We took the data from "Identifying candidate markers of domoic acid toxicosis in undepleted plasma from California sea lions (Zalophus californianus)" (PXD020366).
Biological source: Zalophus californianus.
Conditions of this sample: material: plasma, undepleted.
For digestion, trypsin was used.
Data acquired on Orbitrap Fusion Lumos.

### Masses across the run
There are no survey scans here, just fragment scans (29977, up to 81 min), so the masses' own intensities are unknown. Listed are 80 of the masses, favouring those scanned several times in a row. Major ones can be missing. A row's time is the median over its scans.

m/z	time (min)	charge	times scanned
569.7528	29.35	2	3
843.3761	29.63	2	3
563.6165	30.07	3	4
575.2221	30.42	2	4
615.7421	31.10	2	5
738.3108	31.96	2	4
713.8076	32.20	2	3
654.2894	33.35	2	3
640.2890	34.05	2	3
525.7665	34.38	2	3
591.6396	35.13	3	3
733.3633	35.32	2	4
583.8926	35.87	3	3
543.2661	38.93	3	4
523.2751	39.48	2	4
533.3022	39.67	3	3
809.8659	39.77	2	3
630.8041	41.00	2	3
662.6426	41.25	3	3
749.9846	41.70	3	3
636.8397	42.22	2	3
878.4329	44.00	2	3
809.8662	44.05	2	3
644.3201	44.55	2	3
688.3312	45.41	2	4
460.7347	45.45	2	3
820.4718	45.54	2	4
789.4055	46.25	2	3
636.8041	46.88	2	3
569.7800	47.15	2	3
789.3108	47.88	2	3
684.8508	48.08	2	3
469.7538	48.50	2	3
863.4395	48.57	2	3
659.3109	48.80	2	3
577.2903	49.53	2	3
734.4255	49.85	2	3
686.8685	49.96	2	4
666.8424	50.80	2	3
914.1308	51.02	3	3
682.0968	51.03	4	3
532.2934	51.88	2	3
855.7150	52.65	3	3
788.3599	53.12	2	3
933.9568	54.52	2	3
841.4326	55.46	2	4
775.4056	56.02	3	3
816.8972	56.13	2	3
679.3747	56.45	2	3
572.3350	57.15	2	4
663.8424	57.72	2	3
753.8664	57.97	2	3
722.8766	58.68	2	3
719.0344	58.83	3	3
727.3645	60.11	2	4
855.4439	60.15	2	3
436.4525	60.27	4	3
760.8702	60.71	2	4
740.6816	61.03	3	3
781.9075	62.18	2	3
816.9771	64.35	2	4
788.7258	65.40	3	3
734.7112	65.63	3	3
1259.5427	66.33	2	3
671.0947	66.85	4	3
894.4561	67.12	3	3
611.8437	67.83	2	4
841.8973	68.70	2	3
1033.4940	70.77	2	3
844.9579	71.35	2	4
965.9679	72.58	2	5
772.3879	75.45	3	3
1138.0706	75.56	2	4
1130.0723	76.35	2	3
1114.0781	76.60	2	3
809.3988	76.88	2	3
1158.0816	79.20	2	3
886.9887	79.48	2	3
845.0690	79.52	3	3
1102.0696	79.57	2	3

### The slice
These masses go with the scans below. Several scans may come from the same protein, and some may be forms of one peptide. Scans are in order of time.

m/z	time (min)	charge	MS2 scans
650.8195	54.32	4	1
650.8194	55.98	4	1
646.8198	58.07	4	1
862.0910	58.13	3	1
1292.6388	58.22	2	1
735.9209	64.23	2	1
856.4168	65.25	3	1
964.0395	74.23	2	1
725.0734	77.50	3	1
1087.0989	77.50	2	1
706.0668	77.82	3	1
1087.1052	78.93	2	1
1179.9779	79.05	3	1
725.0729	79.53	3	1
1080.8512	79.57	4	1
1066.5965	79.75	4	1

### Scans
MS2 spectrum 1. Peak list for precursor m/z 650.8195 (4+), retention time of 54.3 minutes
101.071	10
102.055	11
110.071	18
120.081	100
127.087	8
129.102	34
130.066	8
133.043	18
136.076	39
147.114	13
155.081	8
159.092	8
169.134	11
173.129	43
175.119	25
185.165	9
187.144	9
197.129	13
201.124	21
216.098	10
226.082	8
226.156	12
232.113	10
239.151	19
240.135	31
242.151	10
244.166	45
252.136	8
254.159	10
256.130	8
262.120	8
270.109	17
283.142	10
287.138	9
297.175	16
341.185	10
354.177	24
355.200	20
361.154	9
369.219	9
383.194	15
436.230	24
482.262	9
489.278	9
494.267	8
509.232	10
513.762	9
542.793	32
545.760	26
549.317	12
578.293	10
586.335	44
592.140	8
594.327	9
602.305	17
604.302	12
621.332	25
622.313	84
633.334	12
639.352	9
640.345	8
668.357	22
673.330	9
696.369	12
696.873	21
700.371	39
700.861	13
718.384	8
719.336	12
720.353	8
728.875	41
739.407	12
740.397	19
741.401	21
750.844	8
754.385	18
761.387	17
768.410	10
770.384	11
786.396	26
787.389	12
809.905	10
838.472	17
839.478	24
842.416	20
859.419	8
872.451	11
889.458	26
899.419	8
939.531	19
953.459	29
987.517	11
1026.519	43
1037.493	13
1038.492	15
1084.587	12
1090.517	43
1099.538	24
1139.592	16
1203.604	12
Labelled peaks: 175.12 is y1+ | 436.23 is y4+ | 549.32 is y5+ | 953.46 is y8+ | 1090.52 is y9+ | 545.76 is y9++ | 1203.60 is y10+ | 602.31 is y10++ | 700.37 is y12++ | 728.88 is y13++ | 786.40 is y14++ | 639.35 is b6+ | 889.46 is y8-CH4SO+ | 1026.52 is y9-CH4SO+ | 513.76 is y9-CH4SO++ | 696.87 is y13-CH4SO++ | 720.35 is y13-NH3++ | 899.42 is y16-NH3++ | 239.15 is b2-H2O+ | 240.14 is b2-NH3+ | 120.08 is b2-H2O++ | 509.23 is b5-NH3+ | 621.33 is b6-H2O+ | 622.31 is b6-NH3+ | 768.41 is b7-H2O+ | 101.07 is a1+ | 262.12 is int GGF | 270.11 is int PDG | 341.19 is int KPD | 383.19 is int PDGI | 102.06 is imm E | 110.07 is imm H
Hits: {"QKPDGIFNEDGPVIHQEM(ox)IGGFR": 0.90}

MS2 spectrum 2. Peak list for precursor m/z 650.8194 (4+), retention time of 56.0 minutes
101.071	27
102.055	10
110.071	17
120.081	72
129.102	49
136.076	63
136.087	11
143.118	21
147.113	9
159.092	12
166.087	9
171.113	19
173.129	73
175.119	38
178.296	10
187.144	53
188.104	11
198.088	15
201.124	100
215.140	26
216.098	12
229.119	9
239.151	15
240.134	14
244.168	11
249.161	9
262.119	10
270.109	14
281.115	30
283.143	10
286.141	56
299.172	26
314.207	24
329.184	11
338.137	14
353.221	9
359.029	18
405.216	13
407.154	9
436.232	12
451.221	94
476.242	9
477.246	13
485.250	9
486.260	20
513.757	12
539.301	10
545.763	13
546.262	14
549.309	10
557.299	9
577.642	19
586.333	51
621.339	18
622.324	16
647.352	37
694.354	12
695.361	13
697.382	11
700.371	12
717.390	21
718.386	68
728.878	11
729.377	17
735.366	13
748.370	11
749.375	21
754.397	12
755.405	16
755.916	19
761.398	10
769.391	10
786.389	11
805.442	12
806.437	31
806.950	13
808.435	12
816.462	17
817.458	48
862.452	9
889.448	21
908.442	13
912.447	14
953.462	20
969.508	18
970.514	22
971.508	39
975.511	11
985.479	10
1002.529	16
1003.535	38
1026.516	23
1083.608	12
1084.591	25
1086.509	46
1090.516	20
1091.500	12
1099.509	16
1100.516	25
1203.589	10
The same precursor as scan 1, but 2 min later. Recurring here: that scan's y5+, y8+, y9+, y9++, y10+, y12++, y13++ and y14++.
Labelled peaks: 175.12 is y1+ | 436.23 is y4+ | 549.31 is y5+ | 953.46 is y8+ | 1090.52 is y9+ | 545.76 is y9++ | 1203.59 is y10+ | 700.37 is y12++ | 728.88 is y13++ | 486.26 is y13+++ | 786.39 is y14++ | 761.40 is y7-CH4SO+ | 1026.52 is y9-CH4SO+ | 239.15 is b2-H2O+ | 240.13 is b2-NH3+ | 120.08 is b2-H2O++ | 621.34 is b6-H2O+ | 622.32 is b6-NH3+ | 769.39 is b7-NH3+ | 101.07 is a1+ | 102.06 is imm E | 110.07 is imm H | 546.26 is y9++ isotope | 729.38 is y13++ isotope
Hits: {"QKPDGIFNEDGPVIHQEM(ox)IGGFR": 0.90}

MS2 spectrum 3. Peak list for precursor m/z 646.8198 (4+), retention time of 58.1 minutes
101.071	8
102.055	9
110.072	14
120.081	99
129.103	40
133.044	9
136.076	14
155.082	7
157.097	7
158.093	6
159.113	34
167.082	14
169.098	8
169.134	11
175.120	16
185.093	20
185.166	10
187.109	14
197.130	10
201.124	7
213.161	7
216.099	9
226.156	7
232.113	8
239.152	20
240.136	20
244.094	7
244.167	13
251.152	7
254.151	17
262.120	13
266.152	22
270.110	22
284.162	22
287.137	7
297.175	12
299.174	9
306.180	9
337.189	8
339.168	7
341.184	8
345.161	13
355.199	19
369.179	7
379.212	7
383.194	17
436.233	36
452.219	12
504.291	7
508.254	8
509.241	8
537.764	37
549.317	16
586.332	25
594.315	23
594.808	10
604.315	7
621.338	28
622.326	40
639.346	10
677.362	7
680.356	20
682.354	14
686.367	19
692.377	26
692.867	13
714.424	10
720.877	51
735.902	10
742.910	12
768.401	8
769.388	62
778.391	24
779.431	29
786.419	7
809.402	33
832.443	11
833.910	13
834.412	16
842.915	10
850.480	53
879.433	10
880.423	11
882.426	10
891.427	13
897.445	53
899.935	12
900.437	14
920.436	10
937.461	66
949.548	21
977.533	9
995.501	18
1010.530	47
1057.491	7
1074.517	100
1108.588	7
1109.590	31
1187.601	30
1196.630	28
Against scan 2, the neutral mass is about 16.00 Da lighter. Shared peaks include scan 2's y1+, y4+ and y5+. Moved by the same mass, divided by the ion's charge: scan 2's y8+ to 937.46, y9+ to 1074.52, y9++ to 537.76, y10+ to 1187.60, y13++ to 720.88.
Labelled peaks: 175.12 is y1+ | 379.21 is y3+ | 436.23 is y4+ | 549.32 is y5+ | 680.36 is y6+ | 809.40 is y7+ | 937.46 is y8+ | 1074.52 is y9+ | 537.76 is y9++ | 1187.60 is y10+ | 720.88 is y13++ | 778.39 is y14++ | 842.92 is y15++ | 899.94 is y16++ | 639.35 is b6+ | 786.42 is b7+ | 158.09 is y1-NH3+ | 920.44 is y8-NH3+ | 1057.49 is y9-NH3+ | 833.91 is y15-H2O++ | 891.43 is y16-NH3++ | 239.15 is b2-H2O+ | 240.14 is b2-NH3+ | 337.19 is b3-NH3+ | 169.10 is b3-NH3++ | 452.22 is b4-NH3+ | 508.25 is b5-H2O+ | 509.24 is b5-NH3+ | 621.34 is b6-H2O+ | 622.33 is b6-NH3+ | 768.40 is b7-H2O+ | 769.39 is b7-NH3+ | 879.43 is b16-H2O++ | 101.07 is a1+ | 155.08 is int GP | 169.13 is int PV-CO | 185.17 is int VI-CO | 197.13 is int PV | 213.16 is int VI | 216.10 is int NE-CO | 226.16 is int KP | 244.09 is int NE | 251.15 is int IH | 254.15 is int GPV | 262.12 is int FN | 270.11 is int PDG | 341.18 is int KPD | 369.18 is int DGPV | 383.19 is int PDGI | 102.06 is imm E | 110.07 is imm H | 120.08 is imm F | 834.41 is y15-H2O++ isotope | 900.44 is y16++ isotope
Hits: {"QKPDGIFNEDGPVIHQEMIGGFR": 0.99}

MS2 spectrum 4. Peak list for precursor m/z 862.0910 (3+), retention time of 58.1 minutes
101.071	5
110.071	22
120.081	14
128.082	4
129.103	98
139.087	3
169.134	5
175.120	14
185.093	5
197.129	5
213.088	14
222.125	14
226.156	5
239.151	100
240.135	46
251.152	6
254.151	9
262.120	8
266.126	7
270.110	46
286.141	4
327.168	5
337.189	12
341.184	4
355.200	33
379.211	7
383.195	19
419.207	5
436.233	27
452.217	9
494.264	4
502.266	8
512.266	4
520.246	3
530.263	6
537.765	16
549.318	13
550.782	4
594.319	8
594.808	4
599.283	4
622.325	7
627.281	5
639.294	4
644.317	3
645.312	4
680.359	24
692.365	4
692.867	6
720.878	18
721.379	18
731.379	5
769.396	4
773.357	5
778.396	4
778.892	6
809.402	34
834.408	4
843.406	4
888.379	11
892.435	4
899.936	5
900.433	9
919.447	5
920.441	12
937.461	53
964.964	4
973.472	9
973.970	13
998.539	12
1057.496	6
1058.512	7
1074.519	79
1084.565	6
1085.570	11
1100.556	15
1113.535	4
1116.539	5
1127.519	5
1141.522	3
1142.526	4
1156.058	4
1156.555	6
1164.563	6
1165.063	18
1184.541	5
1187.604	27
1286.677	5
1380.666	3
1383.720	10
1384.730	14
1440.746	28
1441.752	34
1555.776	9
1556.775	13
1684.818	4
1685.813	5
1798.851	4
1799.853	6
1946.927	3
The same neutral mass as scan 3, in a different charge state and at about the same time. Recurring here: that scan's y7+, y8+, y9+, y9++, y10+, y13++, y14++ and y16++.
Labelled peaks: 175.12 is y1+ | 379.21 is y3+ | 436.23 is y4+ | 549.32 is y5+ | 680.36 is y6+ | 809.40 is y7+ | 937.46 is y8+ | 1074.52 is y9+ | 537.77 is y9++ | 1187.60 is y10+ | 1286.68 is y11+ | 1383.72 is y12+ | 692.37 is y12++ | 1440.75 is y13+ | 720.88 is y13++ | 1555.78 is y14+ | 778.40 is y14++ | 1684.82 is y15+ | 1798.85 is y16+ | 899.94 is y16++ | 973.47 is y17++ | 1164.56 is y21++ | 419.21 is y4-NH3+ | 919.45 is y8-H2O+ | 920.44 is y8-NH3+ | 1057.50 is y9-NH3+ | 834.41 is y15-NH3++ | 964.96 is y17-NH3++ | 1156.06 is y21-NH3++ | 239.15 is b2-H2O+ | 240.14 is b2-NH3+ | 120.08 is b2-H2O++ | 337.19 is b3-NH3+ | 452.22 is b4-NH3+ | 622.33 is b6-NH3+ | 769.40 is b7-NH3+ | 101.07 is a1+ | 169.13 is int PV-CO | 185.09 is int PD-CO | 197.13 is int PV | 213.09 is int PD | 226.16 is int KP | 251.15 is int IH | 254.15 is int GPV | 262.12 is int FN | 266.13 is int HQ | 270.11 is int PDG | 286.14 is int DGI | 341.18 is int KPD | 383.20 is int PDGI | 530.26 is int PDGIF | 110.07 is imm H | 692.87 is y12++ isotope | 721.38 is y13++ isotope | 778.89 is y14++ isotope | 900.43 is y16++ isotope | 973.97 is y17++ isotope | 1156.56 is y21-NH3++ isotope | 1384.73 is y12+ isotope | 1441.75 is y13+ isotope | 1556.78 is y14+ isotope | 1685.81 is y15+ isotope | 1799.85 is y16+ isotope
Hits: {"QKPDGIFNEDGPVIHQEMIGGFR": 0.99}

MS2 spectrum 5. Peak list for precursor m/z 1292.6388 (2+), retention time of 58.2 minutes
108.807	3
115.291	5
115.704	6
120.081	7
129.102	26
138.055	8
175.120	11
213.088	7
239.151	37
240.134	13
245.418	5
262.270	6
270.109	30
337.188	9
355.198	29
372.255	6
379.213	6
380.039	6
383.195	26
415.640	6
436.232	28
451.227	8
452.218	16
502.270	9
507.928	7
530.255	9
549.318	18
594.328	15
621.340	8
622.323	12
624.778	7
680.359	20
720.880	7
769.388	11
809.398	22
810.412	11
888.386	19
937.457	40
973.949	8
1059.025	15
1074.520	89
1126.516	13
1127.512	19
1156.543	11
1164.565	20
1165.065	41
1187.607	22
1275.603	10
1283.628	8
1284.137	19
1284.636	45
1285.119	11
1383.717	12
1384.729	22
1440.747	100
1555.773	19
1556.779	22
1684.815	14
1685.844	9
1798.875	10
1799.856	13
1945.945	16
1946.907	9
Same neutral mass as scan 4, in a different charge state and at about the same time. Shared peaks include scan 4's y10+, y12+, y13+, y13++, y14+, y15+, y16+ and y21++.
Labelled peaks: 175.12 is y1+ | 379.21 is y3+ | 436.23 is y4+ | 549.32 is y5+ | 680.36 is y6+ | 809.40 is y7+ | 937.46 is y8+ | 1074.52 is y9+ | 1187.61 is y10+ | 1383.72 is y12+ | 1440.75 is y13+ | 720.88 is y13++ | 1555.77 is y14+ | 1684.82 is y15+ | 1798.88 is y16+ | 1945.95 is y17+ | 1164.57 is y21++ | 239.15 is b2-H2O+ | 240.13 is b2-NH3+ | 337.19 is b3-NH3+ | 451.23 is b4-H2O+ | 452.22 is b4-NH3+ | 621.34 is b6-H2O+ | 622.32 is b6-NH3+ | 769.39 is b7-NH3+ | 1126.52 is b10-H2O+ | 1127.51 is b10-NH3+ | 1283.63 is precursor-H2O++ | 1284.14 is precursor-NH3++ | 213.09 is int PD | 270.11 is int PDG | 383.20 is int PDGI | 120.08 is imm F | 1165.07 is y21++ isotope | 1284.64 is precursor-NH3++ isotope | 1556.78 is y14+ isotope
Hits: {"QKPDGIFNEDGPVIHQEMIGGFR": 0.99}

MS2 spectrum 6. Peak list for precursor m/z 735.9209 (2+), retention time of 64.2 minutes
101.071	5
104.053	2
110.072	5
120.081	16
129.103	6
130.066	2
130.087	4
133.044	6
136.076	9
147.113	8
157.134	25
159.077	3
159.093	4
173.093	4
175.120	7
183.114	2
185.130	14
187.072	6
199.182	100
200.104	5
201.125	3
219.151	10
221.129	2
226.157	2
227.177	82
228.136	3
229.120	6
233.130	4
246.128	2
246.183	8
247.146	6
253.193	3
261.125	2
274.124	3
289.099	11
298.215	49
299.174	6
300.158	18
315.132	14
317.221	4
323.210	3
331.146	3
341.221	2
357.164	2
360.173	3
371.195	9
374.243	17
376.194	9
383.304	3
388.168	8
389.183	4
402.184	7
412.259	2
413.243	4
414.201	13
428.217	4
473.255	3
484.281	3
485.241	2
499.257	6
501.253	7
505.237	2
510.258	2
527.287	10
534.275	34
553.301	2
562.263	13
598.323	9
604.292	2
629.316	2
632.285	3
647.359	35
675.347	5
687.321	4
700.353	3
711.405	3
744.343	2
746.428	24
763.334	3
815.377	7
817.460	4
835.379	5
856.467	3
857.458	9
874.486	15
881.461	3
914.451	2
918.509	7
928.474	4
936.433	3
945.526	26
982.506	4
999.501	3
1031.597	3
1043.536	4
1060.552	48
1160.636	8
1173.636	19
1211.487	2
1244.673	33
Labelled peaks: 147.11 is y1+ | 246.18 is y2+ | 317.22 is y3+ | 374.24 is y4+ | 534.28 is y5+ | 647.36 is y6+ | 746.43 is y7+ | 874.49 is y8+ | 945.53 is y9+ | 1060.55 is y10+ | 1173.64 is y11+ | 1244.67 is y12+ | 227.18 is b2+ | 298.22 is b3+ | 129.10 is y1-H2O+ | 130.09 is y1-NH3+ | 857.46 is y8-NH3+ | 199.18 is a2+ | 157.13 is int IA-CO | 159.08 is int DA-CO | 185.13 is int IA | 187.07 is int DA | 200.10 is int AQ | 201.13 is int ID-CO | 228.14 is int QV | 229.12 is int ID | 246.13 is int LC(cam)-CO | 274.12 is int LC(cam) | 289.10 is int C(cam)GA | 299.17 is int AQV | 300.16 is int AID | 315.13 is int DAQ | 331.15 is int LC(cam)G | 341.22 is int QVL | 371.20 is int AIDA | 388.17 is int C(cam)GAV | 402.18 is int LC(cam)GA | 412.26 is int AQVL | 413.24 is int IAID | 414.20 is int DAQV | 428.22 is int IDAQ | 501.25 is int QVLC(cam) | 101.07 is imm Q | 133.04 is imm C(cam)
Hits: {"LIAIDAQVLC(cam)GAVK": 0.99}

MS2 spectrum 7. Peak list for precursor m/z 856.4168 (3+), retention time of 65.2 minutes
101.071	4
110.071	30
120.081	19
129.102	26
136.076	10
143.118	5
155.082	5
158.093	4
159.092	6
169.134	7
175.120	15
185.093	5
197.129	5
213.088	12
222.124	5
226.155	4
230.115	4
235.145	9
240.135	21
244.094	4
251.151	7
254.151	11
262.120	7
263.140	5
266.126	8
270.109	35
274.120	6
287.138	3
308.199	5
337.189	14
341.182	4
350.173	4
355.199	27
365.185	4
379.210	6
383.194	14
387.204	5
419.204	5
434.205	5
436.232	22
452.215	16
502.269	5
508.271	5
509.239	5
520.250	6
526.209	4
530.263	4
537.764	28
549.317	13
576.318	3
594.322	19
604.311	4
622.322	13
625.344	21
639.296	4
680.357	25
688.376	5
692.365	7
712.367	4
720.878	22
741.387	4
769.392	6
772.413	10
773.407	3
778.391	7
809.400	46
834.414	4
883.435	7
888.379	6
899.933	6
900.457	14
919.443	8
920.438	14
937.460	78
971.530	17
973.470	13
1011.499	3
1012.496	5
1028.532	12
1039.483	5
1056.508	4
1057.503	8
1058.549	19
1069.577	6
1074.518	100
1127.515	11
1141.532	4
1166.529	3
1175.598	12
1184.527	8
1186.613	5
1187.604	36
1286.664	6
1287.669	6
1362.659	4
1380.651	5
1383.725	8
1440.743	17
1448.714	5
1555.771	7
Relative to scan 3, this peptide measures about 17.02 Da lighter. Shared peaks include that scan's y7+, y8+, y9+, y9++, y10+, y13++, y14++ and y16++. Moved by the same mass: scan 3's b6+ to 622.32, b7+ to 769.39.
Labelled peaks: 175.12 is y1+ | 379.21 is y3+ | 436.23 is y4+ | 549.32 is y5+ | 680.36 is y6+ | 809.40 is y7+ | 937.46 is y8+ | 1074.52 is y9+ | 537.76 is y9++ | 1187.60 is y10+ | 1286.66 is y11+ | 1383.73 is y12+ | 692.37 is y12++ | 1440.74 is y13+ | 720.88 is y13++ | 1555.77 is y14+ | 778.39 is y14++ | 899.93 is y16++ | 973.47 is y17++ | 240.14 is b2+ | 337.19 is b3+ | 452.22 is b4+ | 509.24 is b5+ | 622.32 is b6+ | 769.39 is b7+ | 883.44 is b8+ | 1184.53 is b11+ | 1380.65 is b13+ | 158.09 is y1-NH3+ | 419.20 is y4-NH3+ | 919.44 is y8-H2O+ | 920.44 is y8-NH3+ | 1056.51 is y9-H2O+ | 712.37 is y13-NH3++ | 222.12 is b2-H2O+ | 434.21 is b4-H2O+ | 604.31 is b6-H2O+ | 155.08 is int GP | 169.13 is int PV-CO | 185.09 is int PD-CO | 197.13 is int PV | 213.09 is int PD | 226.16 is int KP | 244.09 is int NE | 251.15 is int IH | 254.15 is int GPV | 262.12 is int FN | 266.13 is int HQ | 270.11 is int PDG | 341.18 is int KPD | 383.19 is int PDGI | 526.21 is int HQEM | 530.26 is int PDGIF | 101.07 is imm Q | 110.07 is imm H | 120.08 is imm F | 1287.67 is y11+ isotope
Hits: {"(pyro)-QKPDGIFNEDGPVIHQEMIGGFR": 0.99}

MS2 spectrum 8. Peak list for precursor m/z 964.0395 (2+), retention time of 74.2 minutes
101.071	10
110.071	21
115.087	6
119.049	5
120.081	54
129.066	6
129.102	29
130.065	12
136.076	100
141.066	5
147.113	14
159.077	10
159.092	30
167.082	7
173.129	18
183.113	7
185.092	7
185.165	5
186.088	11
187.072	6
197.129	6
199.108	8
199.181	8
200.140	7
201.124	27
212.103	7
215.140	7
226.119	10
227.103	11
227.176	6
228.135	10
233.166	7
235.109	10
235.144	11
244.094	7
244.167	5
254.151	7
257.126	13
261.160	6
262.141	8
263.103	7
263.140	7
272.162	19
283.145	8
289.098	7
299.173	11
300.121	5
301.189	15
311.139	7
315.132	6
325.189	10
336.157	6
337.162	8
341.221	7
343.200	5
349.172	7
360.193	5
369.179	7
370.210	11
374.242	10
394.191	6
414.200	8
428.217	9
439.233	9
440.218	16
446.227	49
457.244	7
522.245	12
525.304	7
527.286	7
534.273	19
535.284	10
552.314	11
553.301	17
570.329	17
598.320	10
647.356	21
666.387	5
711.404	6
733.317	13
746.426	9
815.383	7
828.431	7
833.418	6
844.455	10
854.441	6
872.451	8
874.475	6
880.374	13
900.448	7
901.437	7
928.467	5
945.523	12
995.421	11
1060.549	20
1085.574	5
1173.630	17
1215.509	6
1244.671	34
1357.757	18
Against scan 6, the neutral mass is about 456.24 Da heavier. Recurring here: that scan's y5+, y6+, y7+, y8+, y9+, y10+, y11+ and y12+.
Labelled peaks: 147.11 is y1+ | 374.24 is y4+ | 534.27 is y5+ | 647.36 is y6+ | 746.43 is y7+ | 874.48 is y8+ | 945.52 is y9+ | 1060.55 is y10+ | 1173.63 is y11+ | 1244.67 is y12+ | 1357.76 is y13+ | 201.12 is b2+ | 272.16 is b3+ | 343.20 is b4+ | 457.24 is b5+ | 570.33 is b6+ | 129.10 is y1-H2O+ | 183.11 is b2-H2O+ | 254.15 is b3-H2O+ | 325.19 is b4-H2O+ | 439.23 is b5-H2O+ | 440.22 is b5-NH3+ | 552.31 is b6-H2O+ | 553.30 is b6-NH3+ | 666.39 is b7-NH3+ | 173.13 is a2+ | 244.17 is a3+ | 228.14 is int GAV | 257.13 is int AAN | 289.10 is int C(cam)GA | 299.17 is int ANL | 315.13 is int DAQ | 341.22 is int NLI | 370.21 is int LAAN | 414.20 is int DAQV | 428.22 is int IDAQ | 101.07 is imm Q
Hits: {"SLAANLIAIDAQVLC(cam)GAVK": 0.99}

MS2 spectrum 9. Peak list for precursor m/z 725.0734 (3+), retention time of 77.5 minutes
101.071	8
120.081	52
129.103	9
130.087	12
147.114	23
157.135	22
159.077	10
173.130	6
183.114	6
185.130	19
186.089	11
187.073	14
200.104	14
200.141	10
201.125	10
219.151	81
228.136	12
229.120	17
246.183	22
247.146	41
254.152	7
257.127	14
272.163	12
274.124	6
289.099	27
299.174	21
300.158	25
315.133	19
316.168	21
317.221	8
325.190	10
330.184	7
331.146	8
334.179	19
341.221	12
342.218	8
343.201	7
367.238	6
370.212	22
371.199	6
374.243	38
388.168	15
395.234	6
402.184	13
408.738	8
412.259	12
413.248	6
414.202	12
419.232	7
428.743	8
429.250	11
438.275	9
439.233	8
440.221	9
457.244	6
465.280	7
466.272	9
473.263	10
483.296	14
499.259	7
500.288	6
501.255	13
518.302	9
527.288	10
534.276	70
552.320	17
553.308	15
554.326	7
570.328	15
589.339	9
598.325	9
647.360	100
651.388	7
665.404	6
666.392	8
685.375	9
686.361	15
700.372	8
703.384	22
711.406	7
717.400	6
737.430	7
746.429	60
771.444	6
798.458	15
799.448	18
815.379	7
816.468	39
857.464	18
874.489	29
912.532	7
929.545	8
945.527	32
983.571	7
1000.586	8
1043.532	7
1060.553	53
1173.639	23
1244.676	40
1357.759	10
Against scan 8, the neutral mass is about 246.13 Da heavier. Shared peaks include that scan's y6+, y7+, y8+, y9+, y10+, y11+, y12+ and y13+. Moved by the same mass: that scan's b3+ to 518.30 (b5+ here), b4+ to 589.34 (b6+ here), b5+ to 703.38 (b7+ here), b6+ to 816.47 (b8+ here).
Labelled peaks: 147.11 is y1+ | 246.18 is y2+ | 317.22 is y3+ | 374.24 is y4+ | 534.28 is y5+ | 647.36 is y6+ | 746.43 is y7+ | 874.49 is y8+ | 945.53 is y9+ | 473.26 is y9++ | 1060.55 is y10+ | 1173.64 is y11+ | 1244.68 is y12+ | 1357.76 is y13+ | 247.15 is b2+ | 334.18 is b3+ | 518.30 is b5+ | 589.34 is b6+ | 703.38 is b7+ | 816.47 is b8+ | 929.55 is b9+ | 1000.59 is b10+ | 129.10 is y1-H2O+ | 130.09 is y1-NH3+ | 857.46 is y8-NH3+ | 1043.53 is y10-NH3+ | 316.17 is b3-H2O+ | 429.25 is b4-H2O+ | 500.29 is b5-H2O+ | 685.38 is b7-H2O+ | 686.36 is b7-NH3+ | 798.46 is b8-H2O+ | 799.45 is b8-NH3+ | 912.53 is b9-NH3+ | 983.57 is b10-NH3+ | 219.15 is a2+ | 157.14 is int LA-CO | 159.08 is int DA-CO | 173.13 is int SL-CO | 183.11 is int SL-H2O | 185.13 is int LA | 186.09 is int AN | 187.07 is int DA | 200.10 is int AQ | 200.14 is int NL-CO | 201.13 is int SL | 228.14 is int NL | 229.12 is int ID | 254.15 is int SLA-H2O | 257.13 is int AAN | 272.16 is int SLA | 274.12 is int LC(cam) | 289.10 is int C(cam)GA | 299.17 is int ANL | 300.16 is int AID | 315.13 is int DAQ | 331.15 is int LC(cam)G | 341.22 is int NLI | 343.20 is int SLAA | 370.21 is int LAAN | 371.20 is int AIDA | 388.17 is int C(cam)GAV | 402.18 is int LC(cam)GA | 412.26 is int ANLI | 414.20 is int DAQV | 419.23 is int FSLA | 501.26 is int QVLC(cam) | 101.07 is imm Q | 120.08 is imm F
Hits: {"VFSLAANLIAIDAQVLC(cam)GAVK": 0.99}

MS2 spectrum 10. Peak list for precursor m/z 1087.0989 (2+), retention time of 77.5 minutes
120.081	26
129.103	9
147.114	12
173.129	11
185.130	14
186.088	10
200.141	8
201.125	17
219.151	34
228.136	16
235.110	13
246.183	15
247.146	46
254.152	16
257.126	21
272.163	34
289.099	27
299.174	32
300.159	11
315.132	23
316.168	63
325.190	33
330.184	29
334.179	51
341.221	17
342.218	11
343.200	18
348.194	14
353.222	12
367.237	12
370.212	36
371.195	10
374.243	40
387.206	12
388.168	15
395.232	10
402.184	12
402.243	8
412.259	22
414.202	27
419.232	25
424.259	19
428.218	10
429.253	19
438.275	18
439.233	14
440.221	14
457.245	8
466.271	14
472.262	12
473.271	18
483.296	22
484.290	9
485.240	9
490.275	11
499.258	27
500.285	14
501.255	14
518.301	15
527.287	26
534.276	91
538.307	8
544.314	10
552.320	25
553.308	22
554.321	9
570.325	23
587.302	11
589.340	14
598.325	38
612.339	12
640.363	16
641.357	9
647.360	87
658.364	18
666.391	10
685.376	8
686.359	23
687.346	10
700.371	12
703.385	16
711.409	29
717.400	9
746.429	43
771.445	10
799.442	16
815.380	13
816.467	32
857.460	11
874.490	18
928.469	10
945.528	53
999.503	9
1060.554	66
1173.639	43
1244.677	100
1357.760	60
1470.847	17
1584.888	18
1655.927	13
The same neutral mass as scan 9, at another charge and at about the same time. Recurring here: that scan's y6+, y7+, y8+, y9+, y10+, y11+, y12+ and y13+.
Labelled peaks: 147.11 is y1+ | 246.18 is y2+ | 374.24 is y4+ | 534.28 is y5+ | 647.36 is y6+ | 746.43 is y7+ | 874.49 is y8+ | 945.53 is y9+ | 1060.55 is y10+ | 1173.64 is y11+ | 1244.68 is y12+ | 1357.76 is y13+ | 1470.85 is y14+ | 1584.89 is y15+ | 1655.93 is y16+ | 247.15 is b2+ | 334.18 is b3+ | 518.30 is b5+ | 589.34 is b6+ | 703.39 is b7+ | 816.47 is b8+ | 129.10 is y1-H2O+ | 857.46 is y8-NH3+ | 316.17 is b3-H2O+ | 429.25 is b4-H2O+ | 685.38 is b7-H2O+ | 686.36 is b7-NH3+ | 799.44 is b8-NH3+ | 219.15 is a2+ | 173.13 is int SL-CO | 185.13 is int LA | 186.09 is int AN | 200.14 is int NL-CO | 201.13 is int SL | 228.14 is int NL | 235.11 is int FS | 254.15 is int SLA-H2O | 257.13 is int AAN | 272.16 is int SLA | 289.10 is int C(cam)GA | 299.17 is int ANL | 300.16 is int AID | 315.13 is int DAQ | 330.18 is int FSL-H2O | 341.22 is int NLI | 343.20 is int SLAA | 348.19 is int FSL | 370.21 is int LAAN | 371.20 is int AIDA | 388.17 is int C(cam)GAV | 402.18 is int LC(cam)GA | 412.26 is int ANLI | 414.20 is int DAQV | 419.23 is int FSLA | 428.22 is int IDAQ | 501.26 is int QVLC(cam) | 120.08 is imm F
Hits: {"VFSLAANLIAIDAQVLC(cam)GAVK": 0.90}

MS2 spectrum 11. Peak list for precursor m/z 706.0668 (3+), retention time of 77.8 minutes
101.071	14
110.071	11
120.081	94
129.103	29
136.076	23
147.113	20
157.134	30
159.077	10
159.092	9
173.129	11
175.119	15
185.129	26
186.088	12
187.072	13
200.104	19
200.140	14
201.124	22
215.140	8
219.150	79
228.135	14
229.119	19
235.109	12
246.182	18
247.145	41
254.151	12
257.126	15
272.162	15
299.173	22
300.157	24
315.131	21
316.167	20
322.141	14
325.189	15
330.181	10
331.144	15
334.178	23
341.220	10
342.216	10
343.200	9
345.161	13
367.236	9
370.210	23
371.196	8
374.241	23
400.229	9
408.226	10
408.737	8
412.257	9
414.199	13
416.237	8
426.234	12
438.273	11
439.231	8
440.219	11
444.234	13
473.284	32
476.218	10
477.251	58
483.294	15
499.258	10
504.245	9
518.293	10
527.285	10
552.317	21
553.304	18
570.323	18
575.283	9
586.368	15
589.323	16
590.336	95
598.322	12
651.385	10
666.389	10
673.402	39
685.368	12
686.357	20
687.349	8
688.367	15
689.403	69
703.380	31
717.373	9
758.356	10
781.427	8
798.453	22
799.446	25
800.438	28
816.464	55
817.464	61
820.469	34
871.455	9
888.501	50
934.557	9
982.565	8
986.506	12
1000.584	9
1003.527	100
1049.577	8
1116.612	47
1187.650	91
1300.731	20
Relative to scan 10, this peptide measures about 57.00 Da lighter. Shared peaks include that scan's b2+, b3+, b7+, b8+, y1+, y2+ and y4+. Moved by the same mass: that scan's y10+ to 1003.53, y11+ to 1116.61, y12+ to 1187.65, y13+ to 1300.73.
Labelled peaks: 147.11 is y1+ | 246.18 is y2+ | 374.24 is y4+ | 477.25 is y5+ | 590.34 is y6+ | 689.40 is y7+ | 817.46 is y8+ | 888.50 is y9+ | 1003.53 is y10+ | 1116.61 is y11+ | 1187.65 is y12+ | 1300.73 is y13+ | 247.15 is b2+ | 334.18 is b3+ | 703.38 is b7+ | 816.46 is b8+ | 1000.58 is b10+ | 129.10 is y1-H2O+ | 800.44 is y8-NH3+ | 986.51 is y10-NH3+ | 316.17 is b3-H2O+ | 685.37 is b7-H2O+ | 686.36 is b7-NH3+ | 798.45 is b8-H2O+ | 219.15 is a2+ | 157.13 is int LA-CO | 159.08 is int DA-CO | 173.13 is int SL-CO | 185.13 is int LA | 186.09 is int AN | 187.07 is int DA | 200.10 is int AQ | 200.14 is int NL-CO | 201.12 is int SL | 228.14 is int NL | 229.12 is int ID | 235.11 is int FS | 254.15 is int SLA-H2O | 257.13 is int AAN | 272.16 is int SLA | 299.17 is int ANL | 300.16 is int AID | 315.13 is int DAQ | 331.14 is int CGAV | 341.22 is int NLI | 343.20 is int SLAA | 345.16 is int LCGA | 370.21 is int LAAN | 371.20 is int AIDA | 412.26 is int ANLI | 414.20 is int DAQV | 101.07 is imm Q | 120.08 is imm F
Hits: {"VFSLAANLIAIDAQVLCGAVK": 0.99}

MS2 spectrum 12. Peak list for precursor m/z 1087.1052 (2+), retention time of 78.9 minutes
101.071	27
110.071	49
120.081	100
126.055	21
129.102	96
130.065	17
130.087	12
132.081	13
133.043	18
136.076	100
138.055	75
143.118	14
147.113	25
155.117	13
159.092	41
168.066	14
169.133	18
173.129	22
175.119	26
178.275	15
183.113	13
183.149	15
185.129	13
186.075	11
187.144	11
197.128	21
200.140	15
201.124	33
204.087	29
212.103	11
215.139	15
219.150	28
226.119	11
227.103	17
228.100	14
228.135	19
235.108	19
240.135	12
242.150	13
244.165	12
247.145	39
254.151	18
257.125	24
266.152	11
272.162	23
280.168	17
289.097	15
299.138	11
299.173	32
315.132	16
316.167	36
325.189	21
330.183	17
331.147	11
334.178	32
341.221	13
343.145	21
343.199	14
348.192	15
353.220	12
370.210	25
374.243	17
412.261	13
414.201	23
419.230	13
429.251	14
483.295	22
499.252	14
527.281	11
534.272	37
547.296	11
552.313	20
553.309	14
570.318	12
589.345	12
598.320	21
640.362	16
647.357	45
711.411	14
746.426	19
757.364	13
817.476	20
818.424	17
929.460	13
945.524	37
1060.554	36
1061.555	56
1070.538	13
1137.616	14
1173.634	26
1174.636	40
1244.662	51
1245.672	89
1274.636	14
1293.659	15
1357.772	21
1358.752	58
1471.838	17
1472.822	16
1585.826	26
Same neutral mass as scan 9, in a different charge state. Shared peaks include that scan's y5+, y6+, y7+, y9+, y10+, y11+, y12+ and y13+.
Labelled peaks: 147.11 is y1+ | 374.24 is y4+ | 534.27 is y5+ | 647.36 is y6+ | 746.43 is y7+ | 945.52 is y9+ | 1060.55 is y10+ | 1173.63 is y11+ | 1244.66 is y12+ | 1357.77 is y13+ | 247.15 is b2+ | 334.18 is b3+ | 129.10 is y1-H2O+ | 130.09 is y1-NH3+ | 316.17 is b3-H2O+ | 429.25 is b4-H2O+ | 219.15 is a2+ | 228.14 is int GAV | 254.15 is int SLA-H2O | 257.13 is int AAN | 272.16 is int SLA | 289.10 is int C(cam)GA | 299.17 is int ANL | 315.13 is int DAQ | 330.18 is int FSL-H2O | 331.15 is int LC(cam)G | 341.22 is int NLI | 343.20 is int SLAA | 348.19 is int FSL | 370.21 is int LAAN | 414.20 is int DAQV | 419.23 is int FSLA | 101.07 is imm Q | 120.08 is imm F | 133.04 is imm C(cam)
Hits: {"VFSLAANLIAIDAQVLC(cam)GAVK": 0.99}

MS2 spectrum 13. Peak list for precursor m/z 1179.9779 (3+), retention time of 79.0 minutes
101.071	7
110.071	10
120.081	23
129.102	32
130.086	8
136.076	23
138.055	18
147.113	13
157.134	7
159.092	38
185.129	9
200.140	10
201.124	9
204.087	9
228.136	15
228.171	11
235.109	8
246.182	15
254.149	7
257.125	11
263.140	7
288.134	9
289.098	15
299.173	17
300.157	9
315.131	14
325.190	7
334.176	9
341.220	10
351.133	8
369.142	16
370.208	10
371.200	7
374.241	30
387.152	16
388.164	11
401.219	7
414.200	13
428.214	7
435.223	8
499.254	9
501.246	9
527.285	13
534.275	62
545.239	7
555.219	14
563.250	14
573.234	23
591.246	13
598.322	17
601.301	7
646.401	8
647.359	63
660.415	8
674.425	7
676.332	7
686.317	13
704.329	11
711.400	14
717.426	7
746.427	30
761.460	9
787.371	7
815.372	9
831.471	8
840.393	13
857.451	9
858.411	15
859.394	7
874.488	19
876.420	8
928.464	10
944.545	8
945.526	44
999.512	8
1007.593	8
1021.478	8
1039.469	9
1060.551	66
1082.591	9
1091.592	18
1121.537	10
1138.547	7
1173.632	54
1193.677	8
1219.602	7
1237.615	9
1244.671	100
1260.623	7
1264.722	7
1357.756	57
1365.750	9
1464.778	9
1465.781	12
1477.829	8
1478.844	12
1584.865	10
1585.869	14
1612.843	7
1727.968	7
Against scan 9, the neutral mass is about 1364.71 Da heavier. Shared peaks include that scan's y6+, y7+, y8+, y9+, y10+, y11+, y12+ and y13+.
Labelled peaks: 147.11 is y1+ | 246.18 is y2+ | 374.24 is y4+ | 534.28 is y5+ | 647.36 is y6+ | 746.43 is y7+ | 874.49 is y8+ | 945.53 is y9+ | 1060.55 is y10+ | 1173.63 is y11+ | 1244.67 is y12+ | 1357.76 is y13+ | 591.25 is b5+ | 704.33 is b6+ | 876.42 is b8+ | 1039.47 is b9+ | 1138.55 is b10+ | 1237.62 is b11+ | 1464.78 is b13+ | 129.10 is y1-H2O+ | 130.09 is y1-NH3+ | 228.17 is y2-H2O+ | 857.45 is y8-NH3+ | 387.15 is b4-H2O+ | 573.23 is b5-H2O+ | 686.32 is b6-H2O+ | 787.37 is b7-H2O+ | 858.41 is b8-H2O+ | 1021.48 is b9-H2O+ | 1219.60 is b11-H2O+ | 563.25 is a5+ | 676.33 is a6+ | 157.13 is int LA-CO | 185.13 is int LA | 200.14 is int NL-CO | 201.12 is int SL | 228.14 is int NL | 235.11 is int AY | 257.13 is int AAN | 263.14 is int YV | 288.13 is int TW | 289.10 is int C(cam)GA | 299.17 is int ANL | 300.16 is int AID | 315.13 is int DAQ | 334.18 is int AYV | 341.22 is int NLI | 370.21 is int LAAN | 388.16 is int C(cam)GAV | 401.22 is int TWL | 414.20 is int DAQV | 428.21 is int IDAQ | 435.22 is int TAYV | 101.07 is imm Q | 120.08 is imm F | 136.08 is imm Y | 159.09 is imm W | 1465.78 is b13+ isotope
Hits: {"ESSTWLTAYVVKVFSLAANLIAIDAQVLC(cam)GAVK": 0.99}

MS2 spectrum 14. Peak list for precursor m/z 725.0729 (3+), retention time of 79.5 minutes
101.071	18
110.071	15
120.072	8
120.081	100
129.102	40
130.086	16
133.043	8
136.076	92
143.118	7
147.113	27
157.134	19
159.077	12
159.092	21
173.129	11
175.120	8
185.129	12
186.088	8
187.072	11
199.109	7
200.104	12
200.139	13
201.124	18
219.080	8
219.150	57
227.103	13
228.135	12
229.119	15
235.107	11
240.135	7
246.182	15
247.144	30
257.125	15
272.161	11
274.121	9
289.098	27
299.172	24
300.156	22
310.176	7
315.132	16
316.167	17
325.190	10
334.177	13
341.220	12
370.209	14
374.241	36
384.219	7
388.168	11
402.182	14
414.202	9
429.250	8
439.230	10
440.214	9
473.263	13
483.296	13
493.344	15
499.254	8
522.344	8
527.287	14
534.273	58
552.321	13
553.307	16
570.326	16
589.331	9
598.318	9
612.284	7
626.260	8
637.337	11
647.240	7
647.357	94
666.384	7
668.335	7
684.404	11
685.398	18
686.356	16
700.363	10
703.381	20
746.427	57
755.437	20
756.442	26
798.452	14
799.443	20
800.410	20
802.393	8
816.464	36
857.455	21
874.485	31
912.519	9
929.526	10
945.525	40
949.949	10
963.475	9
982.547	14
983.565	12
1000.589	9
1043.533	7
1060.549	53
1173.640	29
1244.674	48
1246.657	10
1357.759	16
The same neutral mass as scan 12, in a different charge state. The peaks in common include scan 12's y5+, y6+, y7+, y9+, y10+, y11+, y12+ and y13+.
Labelled peaks: 147.11 is y1+ | 246.18 is y2+ | 374.24 is y4+ | 534.27 is y5+ | 647.36 is y6+ | 746.43 is y7+ | 874.49 is y8+ | 945.53 is y9+ | 473.26 is y9++ | 1060.55 is y10+ | 1173.64 is y11+ | 1244.67 is y12+ | 1357.76 is y13+ | 247.14 is b2+ | 334.18 is b3+ | 589.33 is b6+ | 703.38 is b7+ | 816.46 is b8+ | 1000.59 is b10+ | 129.10 is y1-H2O+ | 130.09 is y1-NH3+ | 857.46 is y8-NH3+ | 1043.53 is y10-NH3+ | 316.17 is b3-H2O+ | 429.25 is b4-H2O+ | 686.36 is b7-NH3+ | 798.45 is b8-H2O+ | 799.44 is b8-NH3+ | 912.52 is b9-NH3+ | 983.57 is b10-NH3+ | 219.15 is a2+ | 157.13 is int LA-CO | 159.08 is int DA-CO | 173.13 is int SL-CO | 185.13 is int LA | 186.09 is int AN | 187.07 is int DA | 200.10 is int AQ | 200.14 is int NL-CO | 201.12 is int SL | 228.14 is int NL | 229.12 is int ID | 235.11 is int FS | 257.13 is int AAN | 272.16 is int SLA | 274.12 is int LC(cam) | 289.10 is int C(cam)GA | 299.17 is int ANL | 300.16 is int AID | 315.13 is int DAQ | 341.22 is int NLI | 370.21 is int LAAN | 388.17 is int C(cam)GAV | 402.18 is int LC(cam)GA | 414.20 is int DAQV | 101.07 is imm Q | 120.08 is imm F | 133.04 is imm C(cam)
Hits: {"VFSLAANLIAIDAQVLC(cam)GAVK": 0.99}

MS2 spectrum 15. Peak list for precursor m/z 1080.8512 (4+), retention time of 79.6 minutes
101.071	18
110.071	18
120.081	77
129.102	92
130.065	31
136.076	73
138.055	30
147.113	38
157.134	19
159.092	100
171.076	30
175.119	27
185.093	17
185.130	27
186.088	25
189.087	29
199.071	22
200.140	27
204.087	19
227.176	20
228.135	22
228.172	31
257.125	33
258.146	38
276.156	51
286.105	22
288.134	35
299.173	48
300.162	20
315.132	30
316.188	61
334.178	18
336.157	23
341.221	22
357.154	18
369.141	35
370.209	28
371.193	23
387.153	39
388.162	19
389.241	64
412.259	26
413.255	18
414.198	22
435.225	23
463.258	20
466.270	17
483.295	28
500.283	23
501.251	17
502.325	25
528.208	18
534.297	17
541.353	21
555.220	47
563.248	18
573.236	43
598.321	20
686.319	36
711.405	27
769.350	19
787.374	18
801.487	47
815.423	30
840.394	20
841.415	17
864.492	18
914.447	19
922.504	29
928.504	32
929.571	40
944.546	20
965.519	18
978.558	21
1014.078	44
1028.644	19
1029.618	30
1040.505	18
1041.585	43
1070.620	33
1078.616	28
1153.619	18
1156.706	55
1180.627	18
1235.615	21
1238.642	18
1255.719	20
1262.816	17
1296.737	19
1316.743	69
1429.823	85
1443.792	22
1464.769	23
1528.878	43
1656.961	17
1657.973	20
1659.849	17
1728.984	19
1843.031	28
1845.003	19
Against scan 13, the neutral mass is about 782.46 Da heavier. Recurring here: scan 13's b13+ and y1+. Shifted by that mass: scan 13's y2+ to 1028.64 (y8+ here), y4+ to 1156.71 (y10+ here), y5+ to 1316.74 (y11+ here), y6+ to 1429.82 (y12+ here), y7+ to 1528.88 (y13+ here).
Labelled peaks: 147.11 is y1+ | 276.16 is y2+ | 389.24 is y3+ | 502.33 is y4+ | 801.49 is y6+ | 929.57 is y7+ | 1028.64 is y8+ | 1156.71 is y10+ | 1316.74 is y11+ | 1429.82 is y12+ | 1528.88 is y13+ | 1656.96 is y14+ | 864.49 is y15++ | 1843.03 is y16+ | 978.56 is y17++ | 1014.08 is y18++ | 1070.62 is y19++ | 1464.77 is b13+ | 129.10 is y1-H2O+ | 258.15 is y2-H2O+ | 199.07 is b2-H2O+ | 286.11 is b3-H2O+ | 387.15 is b4-H2O+ | 573.24 is b5-H2O+ | 686.32 is b6-H2O+ | 787.37 is b7-H2O+ | 841.42 is b15-NH3++ | 1845.00 is b34-NH3++ | 189.09 is a2+ | 157.13 is int LA-CO | 185.13 is int LA | 186.09 is int AN | 200.14 is int NL-CO | 227.18 is int LI | 228.14 is int NL | 228.17 is int VK | 257.13 is int AAN | 288.13 is int TW | 299.17 is int ANL | 315.13 is int DAQ | 334.18 is int AYV | 336.16 is int TAY | 341.22 is int NLI | 370.21 is int LAAN | 371.19 is int AIDA | 388.16 is int C(cam)GAV | 412.26 is int ANLI | 413.26 is int WLI | 414.20 is int DAQV | 435.23 is int TAYV | 501.25 is int QVLC(cam) | 541.35 is int KWLI | 101.07 is imm Q | 120.08 is imm F | 136.08 is imm Y | 159.09 is imm W | 1657.97 is y14+ isotope
Hits: {"ESSTWLTAYVVKVFSLAANLIAIDAQVLC(cam)GAVKWLIIEK": 0.90}

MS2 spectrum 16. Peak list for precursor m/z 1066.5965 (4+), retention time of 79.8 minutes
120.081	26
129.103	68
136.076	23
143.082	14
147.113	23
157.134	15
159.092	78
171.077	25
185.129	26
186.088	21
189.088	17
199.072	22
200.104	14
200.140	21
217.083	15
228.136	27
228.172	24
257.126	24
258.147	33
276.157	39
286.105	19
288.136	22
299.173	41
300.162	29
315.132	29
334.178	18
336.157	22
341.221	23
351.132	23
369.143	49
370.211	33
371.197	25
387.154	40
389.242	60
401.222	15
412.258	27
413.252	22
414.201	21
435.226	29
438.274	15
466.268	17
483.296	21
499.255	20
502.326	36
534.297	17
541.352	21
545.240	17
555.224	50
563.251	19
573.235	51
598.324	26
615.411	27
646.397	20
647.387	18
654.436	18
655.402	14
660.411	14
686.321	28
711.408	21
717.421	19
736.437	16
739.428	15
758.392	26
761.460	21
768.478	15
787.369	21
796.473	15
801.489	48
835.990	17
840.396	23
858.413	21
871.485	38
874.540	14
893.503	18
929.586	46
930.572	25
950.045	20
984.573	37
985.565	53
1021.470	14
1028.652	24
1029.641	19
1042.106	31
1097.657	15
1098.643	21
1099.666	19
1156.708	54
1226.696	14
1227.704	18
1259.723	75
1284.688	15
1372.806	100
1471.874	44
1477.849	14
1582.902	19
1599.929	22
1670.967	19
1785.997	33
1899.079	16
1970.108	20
Against scan 15, the neutral mass is about 57.02 Da lighter. Recurring here: that scan's y1+, y2+, y3+, y4+, y6+, y7+, y8+ and y10+. Moved by the same mass, divided by the ion's charge: scan 15's y11+ to 1259.72, y12+ to 1372.81, y13+ to 1471.87, y14+ to 1599.93, y15++ to 835.99.
Labelled peaks: 147.11 is y1+ | 276.16 is y2+ | 389.24 is y3+ | 502.33 is y4+ | 615.41 is y5+ | 801.49 is y6+ | 929.59 is y7+ | 1028.65 is y8+ | 1156.71 is y10+ | 1259.72 is y11+ | 1372.81 is y12+ | 1471.87 is y13+ | 736.44 is y13++ | 1599.93 is y14+ | 1670.97 is y15+ | 835.99 is y15++ | 1786.00 is y16+ | 893.50 is y16++ | 1899.08 is y17+ | 950.05 is y17++ | 1970.11 is y18+ | 985.57 is y18++ | 1042.11 is y19++ | 1098.64 is y20++ | 1226.70 is y23++ | 217.08 is b2+ | 129.10 is y1-H2O+ | 258.15 is y2-H2O+ | 1582.90 is y14-NH3+ | 199.07 is b2-H2O+ | 286.11 is b3-H2O+ | 387.15 is b4-H2O+ | 573.24 is b5-H2O+ | 686.32 is b6-H2O+ | 787.37 is b7-H2O+ | 1021.47 is b9-H2O+ | 189.09 is a2+ | 143.08 is int AA | 157.13 is int LA-CO | 185.13 is int LA | 186.09 is int AN | 200.10 is int AQ | 200.14 is int NL-CO | 228.14 is int NL | 228.17 is int VK | 257.13 is int AAN | 288.14 is int TW | 299.17 is int ANL | 315.13 is int DAQ | 334.18 is int AYV | 336.16 is int TAY | 341.22 is int NLI | 370.21 is int LAAN | 371.20 is int AIDA | 401.22 is int TWL | 412.26 is int ANLI | 414.20 is int DAQV | 435.23 is int TAYV | 541.35 is int KWLI | 120.08 is imm F | 136.08 is imm Y | 159.09 is imm W
Hits: {"ESSTWLTAYVVKVFSLAANLIAIDAQVLCGAVKWLIIEK": 0.99}

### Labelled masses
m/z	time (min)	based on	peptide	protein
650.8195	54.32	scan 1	QKPDGIFNEDGPVIHQEM(ox)IGGFR	Complement C3 (A0A6J2C6Z1)
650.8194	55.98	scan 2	QKPDGIFNEDGPVIHQEM(ox)IGGFR	Complement C3 (A0A6J2C6Z1)
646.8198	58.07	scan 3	QKPDGIFNEDGPVIHQEMIGGFR	Complement C3 (A0A6J2C6Z1)
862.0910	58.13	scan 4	QKPDGIFNEDGPVIHQEMIGGFR	Complement C3 (A0A6J2C6Z1)
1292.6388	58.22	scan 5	QKPDGIFNEDGPVIHQEMIGGFR	Complement C3 (A0A6J2C6Z1)
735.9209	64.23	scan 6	LIAIDAQVLC(cam)GAVK	Complement C3 (A0A6J2C6Z1)
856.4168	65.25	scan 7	(pyro)-QKPDGIFNEDGPVIHQEMIGGFR	Complement C3 (A0A6J2C6Z1)
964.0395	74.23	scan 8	SLAANLIAIDAQVLC(cam)GAVK	Complement C3 (A0A6J2C6Z1)
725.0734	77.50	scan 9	VFSLAANLIAIDAQVLC(cam)GAVK	Complement C3 (A0A6J2C6Z1)
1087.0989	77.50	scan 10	VFSLAANLIAIDAQVLC(cam)GAVK	Complement C3 (A0A6J2C6Z1)
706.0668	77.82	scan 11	VFSLAANLIAIDAQVLCGAVK	Complement C3 (A0A6J2C6Z1)
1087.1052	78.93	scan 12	VFSLAANLIAIDAQVLC(cam)GAVK	Complement C3 (A0A6J2C6Z1)
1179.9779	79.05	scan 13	ESSTWLTAYVVKVFSLAANLIAIDAQVLC(cam)GAVK	Complement C3 (A0A6J2C6Z1)
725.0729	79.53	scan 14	VFSLAANLIAIDAQVLC(cam)GAVK	Complement C3 (A0A6J2C6Z1)
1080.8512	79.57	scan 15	ESSTWLTAYVVKVFSLAANLIAIDAQVLC(cam)GAVKWLIIEK	Complement C3 (A0A6J2C6Z1)
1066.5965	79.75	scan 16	ESSTWLTAYVVKVFSLAANLIAIDAQVLCGAVKWLIIEK	Complement C3 (A0A6J2C6Z1)

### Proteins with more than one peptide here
- Scans 1, 2, 3, 4, 5, 6, 7, 8, 9, 10, 11, 12, 13, 14, 15 and 16: 6 peptides of Complement C3 (C3, A0A6J2C6Z1). These scans cover residues 1072-1133 of its 1661 residues.